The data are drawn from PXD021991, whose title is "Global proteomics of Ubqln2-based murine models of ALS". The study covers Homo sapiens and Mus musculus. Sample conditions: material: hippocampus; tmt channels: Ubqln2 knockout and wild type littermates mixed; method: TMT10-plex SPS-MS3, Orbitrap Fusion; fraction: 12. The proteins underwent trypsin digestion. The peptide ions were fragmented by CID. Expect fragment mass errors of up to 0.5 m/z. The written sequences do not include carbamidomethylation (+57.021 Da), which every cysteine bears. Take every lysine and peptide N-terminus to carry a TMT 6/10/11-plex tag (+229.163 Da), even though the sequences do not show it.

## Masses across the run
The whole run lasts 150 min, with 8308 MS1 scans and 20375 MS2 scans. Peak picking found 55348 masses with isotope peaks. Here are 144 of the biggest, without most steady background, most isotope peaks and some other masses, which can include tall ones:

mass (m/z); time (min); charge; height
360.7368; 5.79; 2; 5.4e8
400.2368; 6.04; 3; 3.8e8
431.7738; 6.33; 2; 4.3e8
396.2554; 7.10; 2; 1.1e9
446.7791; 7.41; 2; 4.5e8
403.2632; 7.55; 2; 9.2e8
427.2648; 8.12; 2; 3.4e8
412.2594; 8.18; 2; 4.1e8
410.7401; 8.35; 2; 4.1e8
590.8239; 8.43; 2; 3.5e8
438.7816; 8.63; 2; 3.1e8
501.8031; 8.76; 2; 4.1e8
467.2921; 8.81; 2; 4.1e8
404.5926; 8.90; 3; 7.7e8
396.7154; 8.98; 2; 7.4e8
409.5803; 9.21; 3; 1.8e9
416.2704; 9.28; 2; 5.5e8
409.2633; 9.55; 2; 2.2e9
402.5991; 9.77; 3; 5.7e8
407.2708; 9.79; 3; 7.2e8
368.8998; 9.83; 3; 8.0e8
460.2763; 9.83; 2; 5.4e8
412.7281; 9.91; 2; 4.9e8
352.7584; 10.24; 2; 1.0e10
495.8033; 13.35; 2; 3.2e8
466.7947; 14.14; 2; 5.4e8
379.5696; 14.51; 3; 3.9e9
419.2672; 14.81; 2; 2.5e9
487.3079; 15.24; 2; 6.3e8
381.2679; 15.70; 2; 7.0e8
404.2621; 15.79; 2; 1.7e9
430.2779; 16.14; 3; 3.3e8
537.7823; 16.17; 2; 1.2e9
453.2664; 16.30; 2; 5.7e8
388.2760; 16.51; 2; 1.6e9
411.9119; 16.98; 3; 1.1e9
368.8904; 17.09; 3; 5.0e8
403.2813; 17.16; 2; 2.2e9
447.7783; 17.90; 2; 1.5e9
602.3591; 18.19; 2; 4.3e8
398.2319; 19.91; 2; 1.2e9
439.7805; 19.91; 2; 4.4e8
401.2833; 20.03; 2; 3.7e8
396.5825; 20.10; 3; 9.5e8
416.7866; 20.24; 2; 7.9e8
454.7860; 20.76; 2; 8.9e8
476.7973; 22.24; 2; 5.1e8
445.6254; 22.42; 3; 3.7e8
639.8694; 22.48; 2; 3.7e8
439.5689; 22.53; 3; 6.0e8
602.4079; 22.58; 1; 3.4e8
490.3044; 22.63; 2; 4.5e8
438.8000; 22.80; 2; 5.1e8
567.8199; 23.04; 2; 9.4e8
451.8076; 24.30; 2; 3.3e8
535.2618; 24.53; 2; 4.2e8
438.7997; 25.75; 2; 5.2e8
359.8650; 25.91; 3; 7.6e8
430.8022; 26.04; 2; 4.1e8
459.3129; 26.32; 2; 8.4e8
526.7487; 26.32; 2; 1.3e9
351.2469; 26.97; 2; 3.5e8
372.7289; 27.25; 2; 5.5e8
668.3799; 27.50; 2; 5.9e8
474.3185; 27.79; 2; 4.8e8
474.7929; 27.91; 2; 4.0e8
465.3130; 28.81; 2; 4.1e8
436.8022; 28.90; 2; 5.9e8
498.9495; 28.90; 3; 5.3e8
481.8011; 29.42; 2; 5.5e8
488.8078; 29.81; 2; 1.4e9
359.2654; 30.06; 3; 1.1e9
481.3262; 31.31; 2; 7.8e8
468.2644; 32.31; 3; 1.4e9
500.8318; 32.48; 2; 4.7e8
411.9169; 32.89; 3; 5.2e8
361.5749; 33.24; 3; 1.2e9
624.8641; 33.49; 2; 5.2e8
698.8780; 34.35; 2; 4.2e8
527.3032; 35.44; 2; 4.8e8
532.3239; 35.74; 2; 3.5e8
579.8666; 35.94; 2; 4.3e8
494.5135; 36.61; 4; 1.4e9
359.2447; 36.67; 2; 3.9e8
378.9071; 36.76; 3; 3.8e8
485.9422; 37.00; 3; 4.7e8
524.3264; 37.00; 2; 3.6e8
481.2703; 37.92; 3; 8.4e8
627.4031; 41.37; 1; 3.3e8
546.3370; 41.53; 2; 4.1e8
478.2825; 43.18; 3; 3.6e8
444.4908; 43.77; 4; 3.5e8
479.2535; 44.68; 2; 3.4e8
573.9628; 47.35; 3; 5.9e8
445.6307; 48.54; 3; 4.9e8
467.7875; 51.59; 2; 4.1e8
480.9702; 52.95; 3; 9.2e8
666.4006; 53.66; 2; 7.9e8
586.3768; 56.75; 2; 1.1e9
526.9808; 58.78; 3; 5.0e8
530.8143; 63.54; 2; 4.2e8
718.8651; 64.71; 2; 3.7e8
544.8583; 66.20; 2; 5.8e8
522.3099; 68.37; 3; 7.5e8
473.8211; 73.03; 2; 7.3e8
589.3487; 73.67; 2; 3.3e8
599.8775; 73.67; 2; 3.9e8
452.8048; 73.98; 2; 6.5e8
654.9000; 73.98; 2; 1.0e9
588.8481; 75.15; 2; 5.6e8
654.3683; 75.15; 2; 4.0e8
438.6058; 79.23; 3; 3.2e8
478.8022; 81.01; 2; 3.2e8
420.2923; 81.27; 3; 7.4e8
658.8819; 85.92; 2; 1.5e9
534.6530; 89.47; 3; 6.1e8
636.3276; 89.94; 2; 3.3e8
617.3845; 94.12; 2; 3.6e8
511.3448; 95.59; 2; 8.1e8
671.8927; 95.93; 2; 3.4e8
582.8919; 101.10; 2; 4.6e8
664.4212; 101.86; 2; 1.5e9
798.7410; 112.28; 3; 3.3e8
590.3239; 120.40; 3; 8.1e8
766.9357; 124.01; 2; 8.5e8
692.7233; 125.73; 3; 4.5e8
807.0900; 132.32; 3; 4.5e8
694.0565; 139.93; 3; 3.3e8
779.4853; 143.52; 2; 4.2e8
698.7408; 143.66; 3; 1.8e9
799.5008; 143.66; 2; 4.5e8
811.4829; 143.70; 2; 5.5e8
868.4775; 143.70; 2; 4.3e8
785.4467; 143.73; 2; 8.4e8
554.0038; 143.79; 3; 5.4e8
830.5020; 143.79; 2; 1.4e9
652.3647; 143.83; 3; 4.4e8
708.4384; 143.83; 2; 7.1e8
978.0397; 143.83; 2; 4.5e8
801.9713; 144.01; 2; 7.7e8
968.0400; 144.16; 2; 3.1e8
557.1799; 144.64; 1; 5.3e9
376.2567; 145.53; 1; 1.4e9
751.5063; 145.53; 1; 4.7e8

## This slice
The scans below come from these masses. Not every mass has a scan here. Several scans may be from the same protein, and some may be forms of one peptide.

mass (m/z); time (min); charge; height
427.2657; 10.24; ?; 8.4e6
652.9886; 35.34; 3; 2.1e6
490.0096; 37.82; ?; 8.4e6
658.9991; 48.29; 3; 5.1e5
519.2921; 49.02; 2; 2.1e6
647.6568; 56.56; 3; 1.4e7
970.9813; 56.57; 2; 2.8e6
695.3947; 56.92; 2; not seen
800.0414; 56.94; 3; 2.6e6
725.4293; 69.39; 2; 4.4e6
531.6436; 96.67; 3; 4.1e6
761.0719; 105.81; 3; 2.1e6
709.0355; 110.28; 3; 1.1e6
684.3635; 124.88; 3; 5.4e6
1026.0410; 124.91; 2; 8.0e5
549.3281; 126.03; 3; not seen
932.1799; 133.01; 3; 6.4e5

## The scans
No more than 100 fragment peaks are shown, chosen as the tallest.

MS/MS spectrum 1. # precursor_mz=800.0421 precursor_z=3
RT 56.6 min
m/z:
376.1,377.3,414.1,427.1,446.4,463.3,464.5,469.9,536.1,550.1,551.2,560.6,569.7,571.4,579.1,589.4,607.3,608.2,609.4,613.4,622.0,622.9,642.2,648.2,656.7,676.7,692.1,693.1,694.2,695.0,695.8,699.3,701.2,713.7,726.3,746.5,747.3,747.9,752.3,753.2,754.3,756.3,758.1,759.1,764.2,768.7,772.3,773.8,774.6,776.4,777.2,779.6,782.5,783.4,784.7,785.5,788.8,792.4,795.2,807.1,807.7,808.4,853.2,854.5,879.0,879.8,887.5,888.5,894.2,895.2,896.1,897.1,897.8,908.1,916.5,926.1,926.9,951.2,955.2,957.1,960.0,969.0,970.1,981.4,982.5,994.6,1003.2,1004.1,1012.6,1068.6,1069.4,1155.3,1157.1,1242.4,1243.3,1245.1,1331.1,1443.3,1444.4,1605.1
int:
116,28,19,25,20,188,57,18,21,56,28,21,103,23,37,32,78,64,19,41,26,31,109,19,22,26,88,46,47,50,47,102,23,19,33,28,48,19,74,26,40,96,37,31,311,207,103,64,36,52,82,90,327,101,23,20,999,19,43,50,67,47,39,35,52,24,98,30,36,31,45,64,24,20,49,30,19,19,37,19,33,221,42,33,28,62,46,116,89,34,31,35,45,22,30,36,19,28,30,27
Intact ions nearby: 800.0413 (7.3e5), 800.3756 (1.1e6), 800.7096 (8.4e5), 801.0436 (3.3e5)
Plausible peptides:
  DSFIDSSSSSSNCTSGSSK | confident
Protein: Ataxin 2 (Atxn2, F6U2C2)
Ion assignments:
* 376.1 = y1
* 377.3 = y1 isotope
* 463.3 = y2
* 464.5 = y2 isotope
* 607.3 = y4
* 887.5 = b15-H2O 2+
* 981.4 = b7

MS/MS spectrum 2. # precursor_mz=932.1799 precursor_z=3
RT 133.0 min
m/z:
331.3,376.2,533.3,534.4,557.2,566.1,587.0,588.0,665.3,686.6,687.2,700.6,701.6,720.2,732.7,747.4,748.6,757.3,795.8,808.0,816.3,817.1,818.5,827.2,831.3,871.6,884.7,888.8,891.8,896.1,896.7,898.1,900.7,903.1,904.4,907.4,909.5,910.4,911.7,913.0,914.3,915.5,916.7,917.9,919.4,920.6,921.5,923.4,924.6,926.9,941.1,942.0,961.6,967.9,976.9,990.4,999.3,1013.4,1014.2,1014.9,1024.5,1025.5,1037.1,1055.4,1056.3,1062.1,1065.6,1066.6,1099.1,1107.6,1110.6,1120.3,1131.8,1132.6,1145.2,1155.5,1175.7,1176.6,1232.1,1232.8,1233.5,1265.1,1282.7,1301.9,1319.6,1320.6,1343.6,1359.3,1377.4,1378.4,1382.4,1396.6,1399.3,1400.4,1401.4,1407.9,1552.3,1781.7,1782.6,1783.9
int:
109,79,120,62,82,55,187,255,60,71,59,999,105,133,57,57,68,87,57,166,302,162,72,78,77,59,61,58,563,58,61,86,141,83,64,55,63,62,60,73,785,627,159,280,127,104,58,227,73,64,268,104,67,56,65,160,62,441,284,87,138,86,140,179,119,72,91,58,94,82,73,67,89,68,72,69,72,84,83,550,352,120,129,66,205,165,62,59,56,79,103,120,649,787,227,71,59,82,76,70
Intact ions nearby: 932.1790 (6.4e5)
Plausible peptides:
  TPEEIDVPATIPEKPGELSASR | confident
Protein: Ras-specific guanine nucleotide-releasing factor 1 (Rasgrf1, P27671)
Ion assignments:
* 533.3 = y5
* 557.2 = b3
* 700.6 = y11 2+
* 757.3 = y12 2+
* 816.3 = y8
* 817.1 = y8 isotope
* 891.8 = y15 2+
* 914.3 = b6
* 941.1 = y16 2+
* 1013.4 = b7
* 1014.2 = b7 isotope
* 1055.4 = y18 2+
* 1131.8 = b17 2+
* 1155.5 = y9-H2O
* 1232.8 = y21 2+
* 1282.7 = b10
* 1781.7 = y15
* 1782.6 = y15 isotope

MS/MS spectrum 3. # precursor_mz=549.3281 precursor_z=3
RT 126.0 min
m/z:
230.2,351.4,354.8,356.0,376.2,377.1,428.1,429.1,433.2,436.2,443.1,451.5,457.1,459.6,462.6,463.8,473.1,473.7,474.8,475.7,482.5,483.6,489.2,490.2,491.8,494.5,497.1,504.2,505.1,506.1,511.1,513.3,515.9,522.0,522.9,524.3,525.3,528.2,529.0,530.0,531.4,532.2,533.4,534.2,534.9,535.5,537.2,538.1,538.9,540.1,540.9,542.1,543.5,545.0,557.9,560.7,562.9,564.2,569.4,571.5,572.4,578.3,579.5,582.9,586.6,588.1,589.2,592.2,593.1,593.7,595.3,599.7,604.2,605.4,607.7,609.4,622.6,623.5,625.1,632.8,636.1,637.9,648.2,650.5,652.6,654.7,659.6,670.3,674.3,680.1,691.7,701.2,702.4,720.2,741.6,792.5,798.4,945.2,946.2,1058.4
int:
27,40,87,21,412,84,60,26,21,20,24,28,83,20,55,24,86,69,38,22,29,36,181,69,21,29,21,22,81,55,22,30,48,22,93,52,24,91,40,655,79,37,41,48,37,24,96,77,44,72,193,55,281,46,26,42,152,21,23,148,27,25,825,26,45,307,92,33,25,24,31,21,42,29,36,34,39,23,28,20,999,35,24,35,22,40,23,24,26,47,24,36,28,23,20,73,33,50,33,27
Plausible peptides:
  GENGPGGFIVLK | probable
Protein: StAR-related lipid transfer protein 3 (Stard3, Q61542)
Ion assignments:
* 376.2 = y1
* 377.1 = y1 isotope
* 473.1 = b8 2+
* 489.2 = y2
* 490.2 = y2 isotope
* 543.5 = precursor-H2O 3+
* 579.5 = b10 2+
* 588.1 = y3
* 589.2 = y3 isotope
* 636.1 = b11 2+
* 945.2 = b8
* 946.2 = b8 isotope
* 1058.4 = b9

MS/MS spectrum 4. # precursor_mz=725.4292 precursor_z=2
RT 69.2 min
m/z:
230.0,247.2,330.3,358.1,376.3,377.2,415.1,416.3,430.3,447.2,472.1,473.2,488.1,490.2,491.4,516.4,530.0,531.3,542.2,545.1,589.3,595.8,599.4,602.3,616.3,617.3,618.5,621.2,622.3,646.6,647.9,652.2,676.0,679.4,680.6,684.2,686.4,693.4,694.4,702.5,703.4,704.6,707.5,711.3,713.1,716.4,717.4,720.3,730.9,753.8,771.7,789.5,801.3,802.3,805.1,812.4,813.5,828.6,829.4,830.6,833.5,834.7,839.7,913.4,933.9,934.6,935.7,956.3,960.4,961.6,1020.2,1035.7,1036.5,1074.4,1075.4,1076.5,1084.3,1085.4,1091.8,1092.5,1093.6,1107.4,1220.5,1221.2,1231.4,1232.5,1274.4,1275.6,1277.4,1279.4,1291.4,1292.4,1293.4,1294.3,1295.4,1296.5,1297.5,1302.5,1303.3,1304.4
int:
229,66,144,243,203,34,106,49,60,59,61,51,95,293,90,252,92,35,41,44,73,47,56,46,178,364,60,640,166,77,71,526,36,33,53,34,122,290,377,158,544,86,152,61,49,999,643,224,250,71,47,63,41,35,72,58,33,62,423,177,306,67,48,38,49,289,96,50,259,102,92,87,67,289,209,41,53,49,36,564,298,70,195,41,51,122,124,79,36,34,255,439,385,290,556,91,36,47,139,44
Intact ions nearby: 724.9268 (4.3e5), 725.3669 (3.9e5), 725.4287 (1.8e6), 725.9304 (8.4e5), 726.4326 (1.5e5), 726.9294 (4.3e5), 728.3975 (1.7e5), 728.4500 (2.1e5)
Plausible peptides:
  QGTTLVMNK | confident
Protein: Glutathione synthetase (Gss, P51855)
Ion assignments:
* 330.3 = a1
* 358.1 = b1
* 376.3 = y1
* 377.2 = y1 isotope
* 415.1 = b2
* 488.1 = a3
* 490.2 = y2
* 491.4 = y2 isotope
* 516.4 = b3
* 589.3 = a4
* 599.4 = b4-H2O
* 617.3 = b4
* 621.2 = y3
* 622.3 = y3 isotope
* 716.4 = precursor-H2O 2+
* 720.3 = y4
* 812.4 = b6-NH3
* 813.5 = b6-NH3 isotope
* 829.4 = b6
* 833.5 = y5
* 934.6 = y6
* 935.7 = y6 isotope
* 960.4 = b7
* 1035.7 = y7
* 1036.5 = y7 isotope
* 1074.4 = b8
* 1075.4 = b8 isotope
* 1092.5 = y8
* 1093.6 = y8 isotope

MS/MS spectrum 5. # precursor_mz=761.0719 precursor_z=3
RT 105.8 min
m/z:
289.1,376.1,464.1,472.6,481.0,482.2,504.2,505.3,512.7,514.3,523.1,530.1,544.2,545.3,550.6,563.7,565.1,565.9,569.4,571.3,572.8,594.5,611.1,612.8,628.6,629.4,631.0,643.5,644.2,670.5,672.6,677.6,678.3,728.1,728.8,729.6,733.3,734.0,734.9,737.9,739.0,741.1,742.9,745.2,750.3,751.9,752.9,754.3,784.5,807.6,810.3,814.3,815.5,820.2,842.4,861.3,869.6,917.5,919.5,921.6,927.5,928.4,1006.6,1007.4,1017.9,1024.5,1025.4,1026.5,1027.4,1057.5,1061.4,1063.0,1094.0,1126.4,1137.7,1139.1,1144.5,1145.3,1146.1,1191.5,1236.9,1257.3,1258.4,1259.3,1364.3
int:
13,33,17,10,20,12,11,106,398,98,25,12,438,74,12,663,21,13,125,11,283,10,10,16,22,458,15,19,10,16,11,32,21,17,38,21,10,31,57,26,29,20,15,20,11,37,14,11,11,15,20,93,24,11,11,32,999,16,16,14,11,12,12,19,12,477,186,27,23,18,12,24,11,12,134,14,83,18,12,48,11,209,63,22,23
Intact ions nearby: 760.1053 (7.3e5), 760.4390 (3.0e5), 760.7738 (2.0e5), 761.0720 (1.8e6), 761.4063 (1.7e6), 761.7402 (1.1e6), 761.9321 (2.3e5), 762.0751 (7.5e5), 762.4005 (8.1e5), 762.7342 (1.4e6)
Plausible peptides:
  GPEDSQTTVLPIGNVPASNR | confident
Protein: Zinc transporter ZIP12 (Slc39a12, Q5FWH7)
Ion assignments:
* 376.1 = y3
* 512.7 = y10 2+
* 514.3 = b8-H2O 2+
* 544.2 = y5
* 545.3 = y5 isotope
* 569.4 = y11 2+
* 572.8 = b9 2+
* 629.4 = b10 2+
* 678.3 = b11 2+
* 814.3 = y8
* 815.5 = y8 isotope
* 869.6 = b15 2+
* 1024.5 = y10
* 1025.4 = y10 isotope
* 1137.7 = y11
* 1144.5 = b9
* 1145.3 = b9 isotope

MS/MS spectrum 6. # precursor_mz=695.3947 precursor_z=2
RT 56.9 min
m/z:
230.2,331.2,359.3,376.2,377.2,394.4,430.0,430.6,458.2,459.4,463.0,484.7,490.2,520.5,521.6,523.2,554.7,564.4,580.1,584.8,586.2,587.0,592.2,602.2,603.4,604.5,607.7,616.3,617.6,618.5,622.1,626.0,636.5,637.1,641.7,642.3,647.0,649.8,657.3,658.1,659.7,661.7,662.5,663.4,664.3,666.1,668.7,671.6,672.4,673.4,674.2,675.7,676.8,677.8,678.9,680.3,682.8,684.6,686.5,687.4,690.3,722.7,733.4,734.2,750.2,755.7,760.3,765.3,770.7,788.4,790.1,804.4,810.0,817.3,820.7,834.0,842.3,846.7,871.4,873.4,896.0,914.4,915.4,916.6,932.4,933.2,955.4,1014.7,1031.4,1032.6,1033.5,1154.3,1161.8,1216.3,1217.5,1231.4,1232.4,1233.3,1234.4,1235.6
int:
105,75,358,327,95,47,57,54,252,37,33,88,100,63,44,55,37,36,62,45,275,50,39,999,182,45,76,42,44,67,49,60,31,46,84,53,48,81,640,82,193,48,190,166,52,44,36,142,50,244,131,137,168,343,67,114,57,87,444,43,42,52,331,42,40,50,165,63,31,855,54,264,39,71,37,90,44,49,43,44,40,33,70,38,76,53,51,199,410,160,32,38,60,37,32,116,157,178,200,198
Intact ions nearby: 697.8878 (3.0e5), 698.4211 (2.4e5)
Plausible peptides:
  EVQAMPEK | confident
Protein: Intermembrane lipid transfer protein VPS13C (Vps13c, Q8BX70)
Ion assignments:
* 331.2 = a1
* 359.3 = b1
* 376.2 = y1
* 377.2 = y1 isotope
* 458.2 = b2
* 586.2 = b3
* 587.0 = b3 isotope
* 602.2 = y3
* 603.4 = y3 isotope
* 657.3 = b4
* 658.1 = b4 isotope
* 686.5 = precursor-H2O 2+
* 733.4 = y4
* 734.2 = y4 isotope
* 788.4 = b5
* 804.4 = y5
* 914.4 = y6-H2O
* 932.4 = y6
* 1014.7 = b7 or y7-NH3
* 1031.4 = y7

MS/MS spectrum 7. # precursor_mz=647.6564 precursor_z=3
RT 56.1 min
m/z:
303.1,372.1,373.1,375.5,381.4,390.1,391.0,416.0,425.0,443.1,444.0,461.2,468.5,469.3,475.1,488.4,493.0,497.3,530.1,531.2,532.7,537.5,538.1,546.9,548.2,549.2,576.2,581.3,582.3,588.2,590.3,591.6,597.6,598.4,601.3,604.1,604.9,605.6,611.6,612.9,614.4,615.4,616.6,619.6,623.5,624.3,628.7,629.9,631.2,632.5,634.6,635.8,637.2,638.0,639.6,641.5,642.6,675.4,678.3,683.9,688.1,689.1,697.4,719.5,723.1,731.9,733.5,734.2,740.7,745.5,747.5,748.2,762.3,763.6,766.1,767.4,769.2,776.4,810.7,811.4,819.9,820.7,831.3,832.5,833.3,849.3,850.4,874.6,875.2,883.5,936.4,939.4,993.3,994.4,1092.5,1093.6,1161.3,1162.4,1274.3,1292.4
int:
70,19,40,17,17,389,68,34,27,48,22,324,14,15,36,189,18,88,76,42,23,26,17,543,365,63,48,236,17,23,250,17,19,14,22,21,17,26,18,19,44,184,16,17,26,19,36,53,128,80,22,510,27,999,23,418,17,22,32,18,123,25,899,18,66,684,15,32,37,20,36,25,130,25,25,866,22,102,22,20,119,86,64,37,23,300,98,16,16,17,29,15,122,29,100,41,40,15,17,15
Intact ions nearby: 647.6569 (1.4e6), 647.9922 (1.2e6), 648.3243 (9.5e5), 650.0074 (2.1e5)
Plausible peptides:
  SQMSADSGVSLTSASQR | confident
Protein: MAP kinase-activating death domain protein (Madd, Q80U28)
Ion assignments:
* 303.1 = y2
* 390.1 = y3
* 391.0 = y3 isotope
* 443.1 = y4-H2O
* 461.2 = y4
* 488.4 = b8-H2O 2+
* 497.3 = b8 2+
* 530.1 = y5-H2O
* 546.9 = y11 2+ or b9 2+
* 548.2 = y5
* 549.2 = y5 isotope
* 576.2 = b3
* 581.3 = b10-H2O 2+
* 590.3 = b10 2+
* 604.1 = y12 2+
* 638.0 = b11-H2O 2+
* 639.6 = y13 2+
* 641.5 = precursor-H2O 3+
* 688.1 = b12-H2O 2+
* 697.4 = b12 2+
* 731.9 = b13-H2O 2+
* 734.2 = b5
* 762.3 = y7
* 767.4 = b14-H2O 2+
* 776.4 = b14 2+
* 819.9 = b15 2+
* 849.3 = b6 or y8
* 936.4 = b7
* 993.3 = b8
* 994.4 = b8 isotope
* 1092.5 = y11 or b9

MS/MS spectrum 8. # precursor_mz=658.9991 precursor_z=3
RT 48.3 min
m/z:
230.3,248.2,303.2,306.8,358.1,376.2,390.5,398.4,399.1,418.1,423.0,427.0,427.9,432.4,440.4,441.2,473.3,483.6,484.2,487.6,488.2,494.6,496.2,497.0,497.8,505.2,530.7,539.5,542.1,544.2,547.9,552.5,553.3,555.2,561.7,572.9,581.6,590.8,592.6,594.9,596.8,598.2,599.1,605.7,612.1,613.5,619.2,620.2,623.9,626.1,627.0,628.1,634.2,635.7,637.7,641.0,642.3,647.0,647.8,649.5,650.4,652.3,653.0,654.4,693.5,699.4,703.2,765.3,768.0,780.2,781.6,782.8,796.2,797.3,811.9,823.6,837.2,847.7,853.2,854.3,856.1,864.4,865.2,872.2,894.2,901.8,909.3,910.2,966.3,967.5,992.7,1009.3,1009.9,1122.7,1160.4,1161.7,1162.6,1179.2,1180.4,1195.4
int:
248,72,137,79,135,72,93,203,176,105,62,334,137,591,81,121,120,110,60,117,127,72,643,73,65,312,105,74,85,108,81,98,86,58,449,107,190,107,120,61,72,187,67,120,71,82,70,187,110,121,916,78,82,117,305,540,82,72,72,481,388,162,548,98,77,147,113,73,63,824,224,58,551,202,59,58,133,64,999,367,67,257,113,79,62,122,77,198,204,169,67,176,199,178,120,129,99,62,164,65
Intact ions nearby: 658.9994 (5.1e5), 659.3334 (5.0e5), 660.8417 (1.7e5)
Plausible peptides:
  STSFQTQLGPSGHDAGR | confident
Protein: BTB/POZ domain-containing protein 17 (Btbd17, Q9DB72)
Ion assignments:
* 398.4 = y8 2+
* 418.1 = y4 or b2
* 427.0 = y9 2+
* 483.6 = y10 2+
* 505.2 = b3
* 547.9 = y11 2+
* 555.2 = y5
* 561.7 = b8 2+
* 598.2 = y12 2+
* 612.1 = y6
* 634.2 = b4-H2O
* 652.3 = b4
* 653.0 = precursor-H2O 3+
* 699.4 = y7
* 780.2 = b5
* 796.2 = y8
* 797.3 = y8 isotope
* 837.2 = b14 2+
* 853.2 = y9
* 854.3 = y9 isotope
* 966.3 = y10
* 1009.3 = b7
* 1195.4 = y12

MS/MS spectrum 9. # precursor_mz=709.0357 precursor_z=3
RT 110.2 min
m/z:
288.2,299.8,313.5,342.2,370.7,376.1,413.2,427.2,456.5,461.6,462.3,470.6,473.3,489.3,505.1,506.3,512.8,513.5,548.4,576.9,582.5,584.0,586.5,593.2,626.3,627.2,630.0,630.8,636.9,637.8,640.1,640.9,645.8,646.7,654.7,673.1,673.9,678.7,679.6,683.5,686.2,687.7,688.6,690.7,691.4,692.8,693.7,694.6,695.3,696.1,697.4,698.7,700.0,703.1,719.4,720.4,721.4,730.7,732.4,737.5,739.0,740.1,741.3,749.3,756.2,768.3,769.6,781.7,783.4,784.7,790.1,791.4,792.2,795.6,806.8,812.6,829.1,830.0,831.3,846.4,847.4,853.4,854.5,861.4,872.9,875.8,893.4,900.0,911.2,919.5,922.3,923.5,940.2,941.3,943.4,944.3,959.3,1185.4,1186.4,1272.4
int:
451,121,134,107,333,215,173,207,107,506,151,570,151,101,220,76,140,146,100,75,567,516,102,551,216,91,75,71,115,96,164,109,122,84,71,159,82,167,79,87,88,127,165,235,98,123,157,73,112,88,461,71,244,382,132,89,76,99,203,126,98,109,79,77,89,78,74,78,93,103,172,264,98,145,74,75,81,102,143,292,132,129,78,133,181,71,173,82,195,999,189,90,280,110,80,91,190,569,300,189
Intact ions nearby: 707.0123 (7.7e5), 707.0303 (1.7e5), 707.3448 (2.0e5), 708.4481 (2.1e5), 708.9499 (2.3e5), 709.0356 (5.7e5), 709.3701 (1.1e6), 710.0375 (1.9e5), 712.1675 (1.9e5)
Plausible peptides:
  CVHGGLSPEINTLDDIR | confident
Protein: Protein phosphatase 3 catalytic subunit alpha (Ppp3ca, P63328)
Ion assignments:
* 288.2 = y2
* 313.5 = b3 2+
* 342.2 = b4 2+
* 370.7 = b5 2+
* 427.2 = b6 2+
* 470.6 = b7 2+
* 584.0 = b9 2+
* 593.2 = y10 2+
* 626.3 = b3
* 627.2 = b3 isotope
* 636.9 = y11 2+
* 697.4 = b11 2+
* 703.1 = precursor-H2O 3+
* 732.4 = y6
* 740.1 = b5
* 846.4 = y7
* 847.4 = y7 isotope
* 853.4 = b6
* 854.5 = b6 isotope
* 919.5 = b15 2+
* 922.3 = b7-H2O
* 923.5 = b7-H2O isotope
* 940.2 = b7
* 941.3 = b7 isotope
* 959.3 = y8
* 1185.4 = y10
* 1186.4 = y10 isotope
* 1272.4 = y11

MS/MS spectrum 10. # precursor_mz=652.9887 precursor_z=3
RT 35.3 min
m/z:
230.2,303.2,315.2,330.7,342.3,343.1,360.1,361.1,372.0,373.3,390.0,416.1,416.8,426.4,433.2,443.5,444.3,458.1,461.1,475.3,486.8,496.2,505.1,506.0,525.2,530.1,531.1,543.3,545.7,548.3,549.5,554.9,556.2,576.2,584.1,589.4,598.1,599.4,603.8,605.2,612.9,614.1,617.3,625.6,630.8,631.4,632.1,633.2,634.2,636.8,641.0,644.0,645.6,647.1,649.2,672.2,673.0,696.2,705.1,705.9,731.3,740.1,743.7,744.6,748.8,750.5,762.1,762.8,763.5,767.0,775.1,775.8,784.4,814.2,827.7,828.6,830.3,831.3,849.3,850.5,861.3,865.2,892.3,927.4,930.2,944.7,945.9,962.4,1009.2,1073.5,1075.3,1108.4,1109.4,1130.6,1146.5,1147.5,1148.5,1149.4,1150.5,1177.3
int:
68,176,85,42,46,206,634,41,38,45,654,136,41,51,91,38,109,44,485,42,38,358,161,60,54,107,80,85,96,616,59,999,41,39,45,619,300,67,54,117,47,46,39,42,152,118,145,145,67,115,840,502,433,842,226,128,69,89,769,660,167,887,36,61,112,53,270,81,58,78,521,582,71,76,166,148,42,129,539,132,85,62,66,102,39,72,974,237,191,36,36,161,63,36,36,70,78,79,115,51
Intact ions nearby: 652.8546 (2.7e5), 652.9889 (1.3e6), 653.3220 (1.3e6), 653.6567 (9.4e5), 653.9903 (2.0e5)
Compared with scan 7, this peptide measures about 16.00 Da heavier. The peaks in common include that scan's y2, y3, y4, y5 and y7. Moved by the same mass, divided by the ion's charge: that scan's b8 to 1009.2, b8 2+ to 505.1, b10 2+ to 598.1, b12 2+ to 705.1, b14 2+ to 784.4.
Plausible peptides:
  SQM[Oxidation]SADSGVSLTSASQR | confident
Protein: MAP kinase-activating death domain protein (Madd, Q80U28)
Ion assignments:
* 303.2 = y2
* 372.0 = y3-H2O
* 390.0 = y3
* 461.1 = y4
* 496.2 = b8-H2O 2+
* 505.1 = b8 2+
* 530.1 = y5-H2O
* 545.7 = b9-H2O 2+
* 548.3 = y5
* 554.9 = b9 2+
* 589.4 = b10-H2O 2+
* 598.1 = b10 2+
* 630.8 = y13-H2O 2+
* 632.1 = y6-NH3
* 645.6 = b11-H2O 2+
* 647.1 = precursor-H2O 3+
* 649.2 = y6
* 696.2 = b12-H2O 2+
* 705.1 = b12 2+
* 748.8 = b13 2+
* 762.1 = y7
* 784.4 = b14 2+
* 827.7 = b15 2+
* 849.3 = y8
* 850.5 = y8 isotope
* 865.2 = b6
* 1009.2 = b8
* 1108.4 = b9
* 1109.4 = b9 isotope

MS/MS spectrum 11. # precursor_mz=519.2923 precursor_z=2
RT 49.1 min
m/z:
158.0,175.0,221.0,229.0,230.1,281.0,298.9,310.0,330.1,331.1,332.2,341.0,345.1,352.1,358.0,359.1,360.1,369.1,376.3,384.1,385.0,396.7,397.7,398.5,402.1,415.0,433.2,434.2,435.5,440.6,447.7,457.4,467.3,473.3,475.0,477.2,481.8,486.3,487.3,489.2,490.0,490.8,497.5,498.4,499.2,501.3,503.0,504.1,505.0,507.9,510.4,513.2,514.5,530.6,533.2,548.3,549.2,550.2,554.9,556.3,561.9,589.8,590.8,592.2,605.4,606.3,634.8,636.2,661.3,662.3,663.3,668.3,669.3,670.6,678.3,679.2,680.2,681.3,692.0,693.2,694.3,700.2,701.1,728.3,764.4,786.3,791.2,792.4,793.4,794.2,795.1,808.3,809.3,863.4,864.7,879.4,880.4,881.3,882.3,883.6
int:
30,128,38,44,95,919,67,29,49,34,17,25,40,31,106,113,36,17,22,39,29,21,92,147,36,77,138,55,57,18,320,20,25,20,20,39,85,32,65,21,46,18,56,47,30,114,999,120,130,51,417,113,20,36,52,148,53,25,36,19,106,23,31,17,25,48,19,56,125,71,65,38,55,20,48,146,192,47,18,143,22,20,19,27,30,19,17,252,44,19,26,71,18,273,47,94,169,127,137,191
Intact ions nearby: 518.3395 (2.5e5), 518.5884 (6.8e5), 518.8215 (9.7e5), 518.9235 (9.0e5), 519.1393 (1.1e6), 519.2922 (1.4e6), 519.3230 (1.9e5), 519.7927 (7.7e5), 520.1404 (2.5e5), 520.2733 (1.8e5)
Plausible peptides:
  QFMGVAR | confident
Protein: Regulating synaptic membrane exocytosis protein 4 (Rims4, P60191)
Ion assignments:
* 158.0 = y1-NH3
* 175.0 = y1
* 330.1 = a1
* 345.1 = y3
* 358.0 = b1
* 402.1 = y4
* 477.2 = a2
* 487.3 = b2-H2O
* 505.0 = b2
* 510.4 = precursor-H2O 2+
* 533.2 = y5
* 636.2 = b3
* 680.2 = y6
* 681.3 = y6 isotope
* 693.2 = b4
* 694.3 = b4 isotope
* 792.4 = b5
* 793.4 = b5 isotope
* 863.4 = b6

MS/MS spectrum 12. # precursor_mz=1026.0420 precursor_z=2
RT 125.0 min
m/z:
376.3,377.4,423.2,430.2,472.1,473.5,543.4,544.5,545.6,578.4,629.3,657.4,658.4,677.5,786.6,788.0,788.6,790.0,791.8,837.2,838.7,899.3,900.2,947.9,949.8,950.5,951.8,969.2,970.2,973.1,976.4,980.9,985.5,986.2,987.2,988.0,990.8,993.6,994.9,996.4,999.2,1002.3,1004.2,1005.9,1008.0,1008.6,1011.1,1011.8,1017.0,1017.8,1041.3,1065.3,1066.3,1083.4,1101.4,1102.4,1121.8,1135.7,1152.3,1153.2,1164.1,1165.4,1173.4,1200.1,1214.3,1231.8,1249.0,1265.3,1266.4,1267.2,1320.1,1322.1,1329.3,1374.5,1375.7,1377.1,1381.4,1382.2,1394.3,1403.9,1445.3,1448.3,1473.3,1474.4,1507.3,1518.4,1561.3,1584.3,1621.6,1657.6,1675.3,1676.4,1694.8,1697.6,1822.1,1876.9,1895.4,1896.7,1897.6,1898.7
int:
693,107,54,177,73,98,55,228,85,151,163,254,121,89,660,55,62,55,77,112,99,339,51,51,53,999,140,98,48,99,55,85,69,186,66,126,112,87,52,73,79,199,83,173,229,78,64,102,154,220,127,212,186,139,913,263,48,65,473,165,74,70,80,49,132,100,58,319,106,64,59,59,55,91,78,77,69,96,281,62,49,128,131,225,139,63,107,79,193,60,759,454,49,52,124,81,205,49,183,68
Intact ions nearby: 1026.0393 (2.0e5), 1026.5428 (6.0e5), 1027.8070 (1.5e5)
Plausible peptides:
  AENLELSDLCVSDK | confident
Protein: EH domain-binding protein 1 (Ehbp1, Q69ZW3)
Ion assignments:
* 376.3 = y1
* 377.4 = y1 isotope
* 430.2 = b2
* 629.3 = a4
* 657.4 = b4
* 658.4 = b4 isotope
* 837.2 = y5
* 899.3 = b6
* 900.2 = b6 isotope
* 950.5 = y6
* 969.2 = b7-NH3
* 970.2 = b7-NH3 isotope
* 986.2 = b7
* 987.2 = b7 isotope
* 1017.0 = precursor-H2O 2+
* 1065.3 = y7
* 1083.4 = b8-H2O
* 1101.4 = b8
* 1102.4 = b8 isotope
* 1152.3 = y8
* 1153.2 = y8 isotope
* 1214.3 = b9
* 1265.3 = y9
* 1266.4 = y9 isotope
* 1374.5 = b10
* 1375.7 = b10 isotope
* 1394.3 = y10
* 1473.3 = b11
* 1621.6 = y12
* 1657.6 = b13-H2O

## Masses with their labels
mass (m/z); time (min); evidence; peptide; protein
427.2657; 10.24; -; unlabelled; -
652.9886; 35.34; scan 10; SQM[Oxidation]SADSGVSLTSASQR; Madd
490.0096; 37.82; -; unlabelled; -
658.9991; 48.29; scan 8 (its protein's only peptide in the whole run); STSFQTQLGPSGHDAGR; Btbd17 (rests on one peptide)
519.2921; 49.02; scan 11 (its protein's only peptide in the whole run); QFMGVAR; Rims4 (rests on one peptide)
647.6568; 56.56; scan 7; SQMSADSGVSLTSASQR; Madd
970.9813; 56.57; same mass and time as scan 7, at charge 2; SQMSADSGVSLTSASQR; Madd
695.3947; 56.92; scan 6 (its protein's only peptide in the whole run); EVQAMPEK; Vps13c (rests on one peptide)
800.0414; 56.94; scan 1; DSFIDSSSSSSNCTSGSSK; Atxn2
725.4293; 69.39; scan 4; QGTTLVMNK; Gss
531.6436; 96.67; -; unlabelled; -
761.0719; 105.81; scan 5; GPEDSQTTVLPIGNVPASNR; Slc39a12
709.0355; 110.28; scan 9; CVHGGLSPEINTLDDIR; Ppp3ca
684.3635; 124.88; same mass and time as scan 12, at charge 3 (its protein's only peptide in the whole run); AENLELSDLCVSDK; Ehbp1 (rests on one peptide)
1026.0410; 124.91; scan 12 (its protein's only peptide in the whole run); AENLELSDLCVSDK; Ehbp1 (rests on one peptide)
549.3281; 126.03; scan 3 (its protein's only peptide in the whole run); GENGPGGFIVLK; Stard3 (rests on one peptide)
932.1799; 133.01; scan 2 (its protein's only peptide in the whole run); TPEEIDVPATIPEKPGELSASR; Rasgrf1 (rests on one peptide)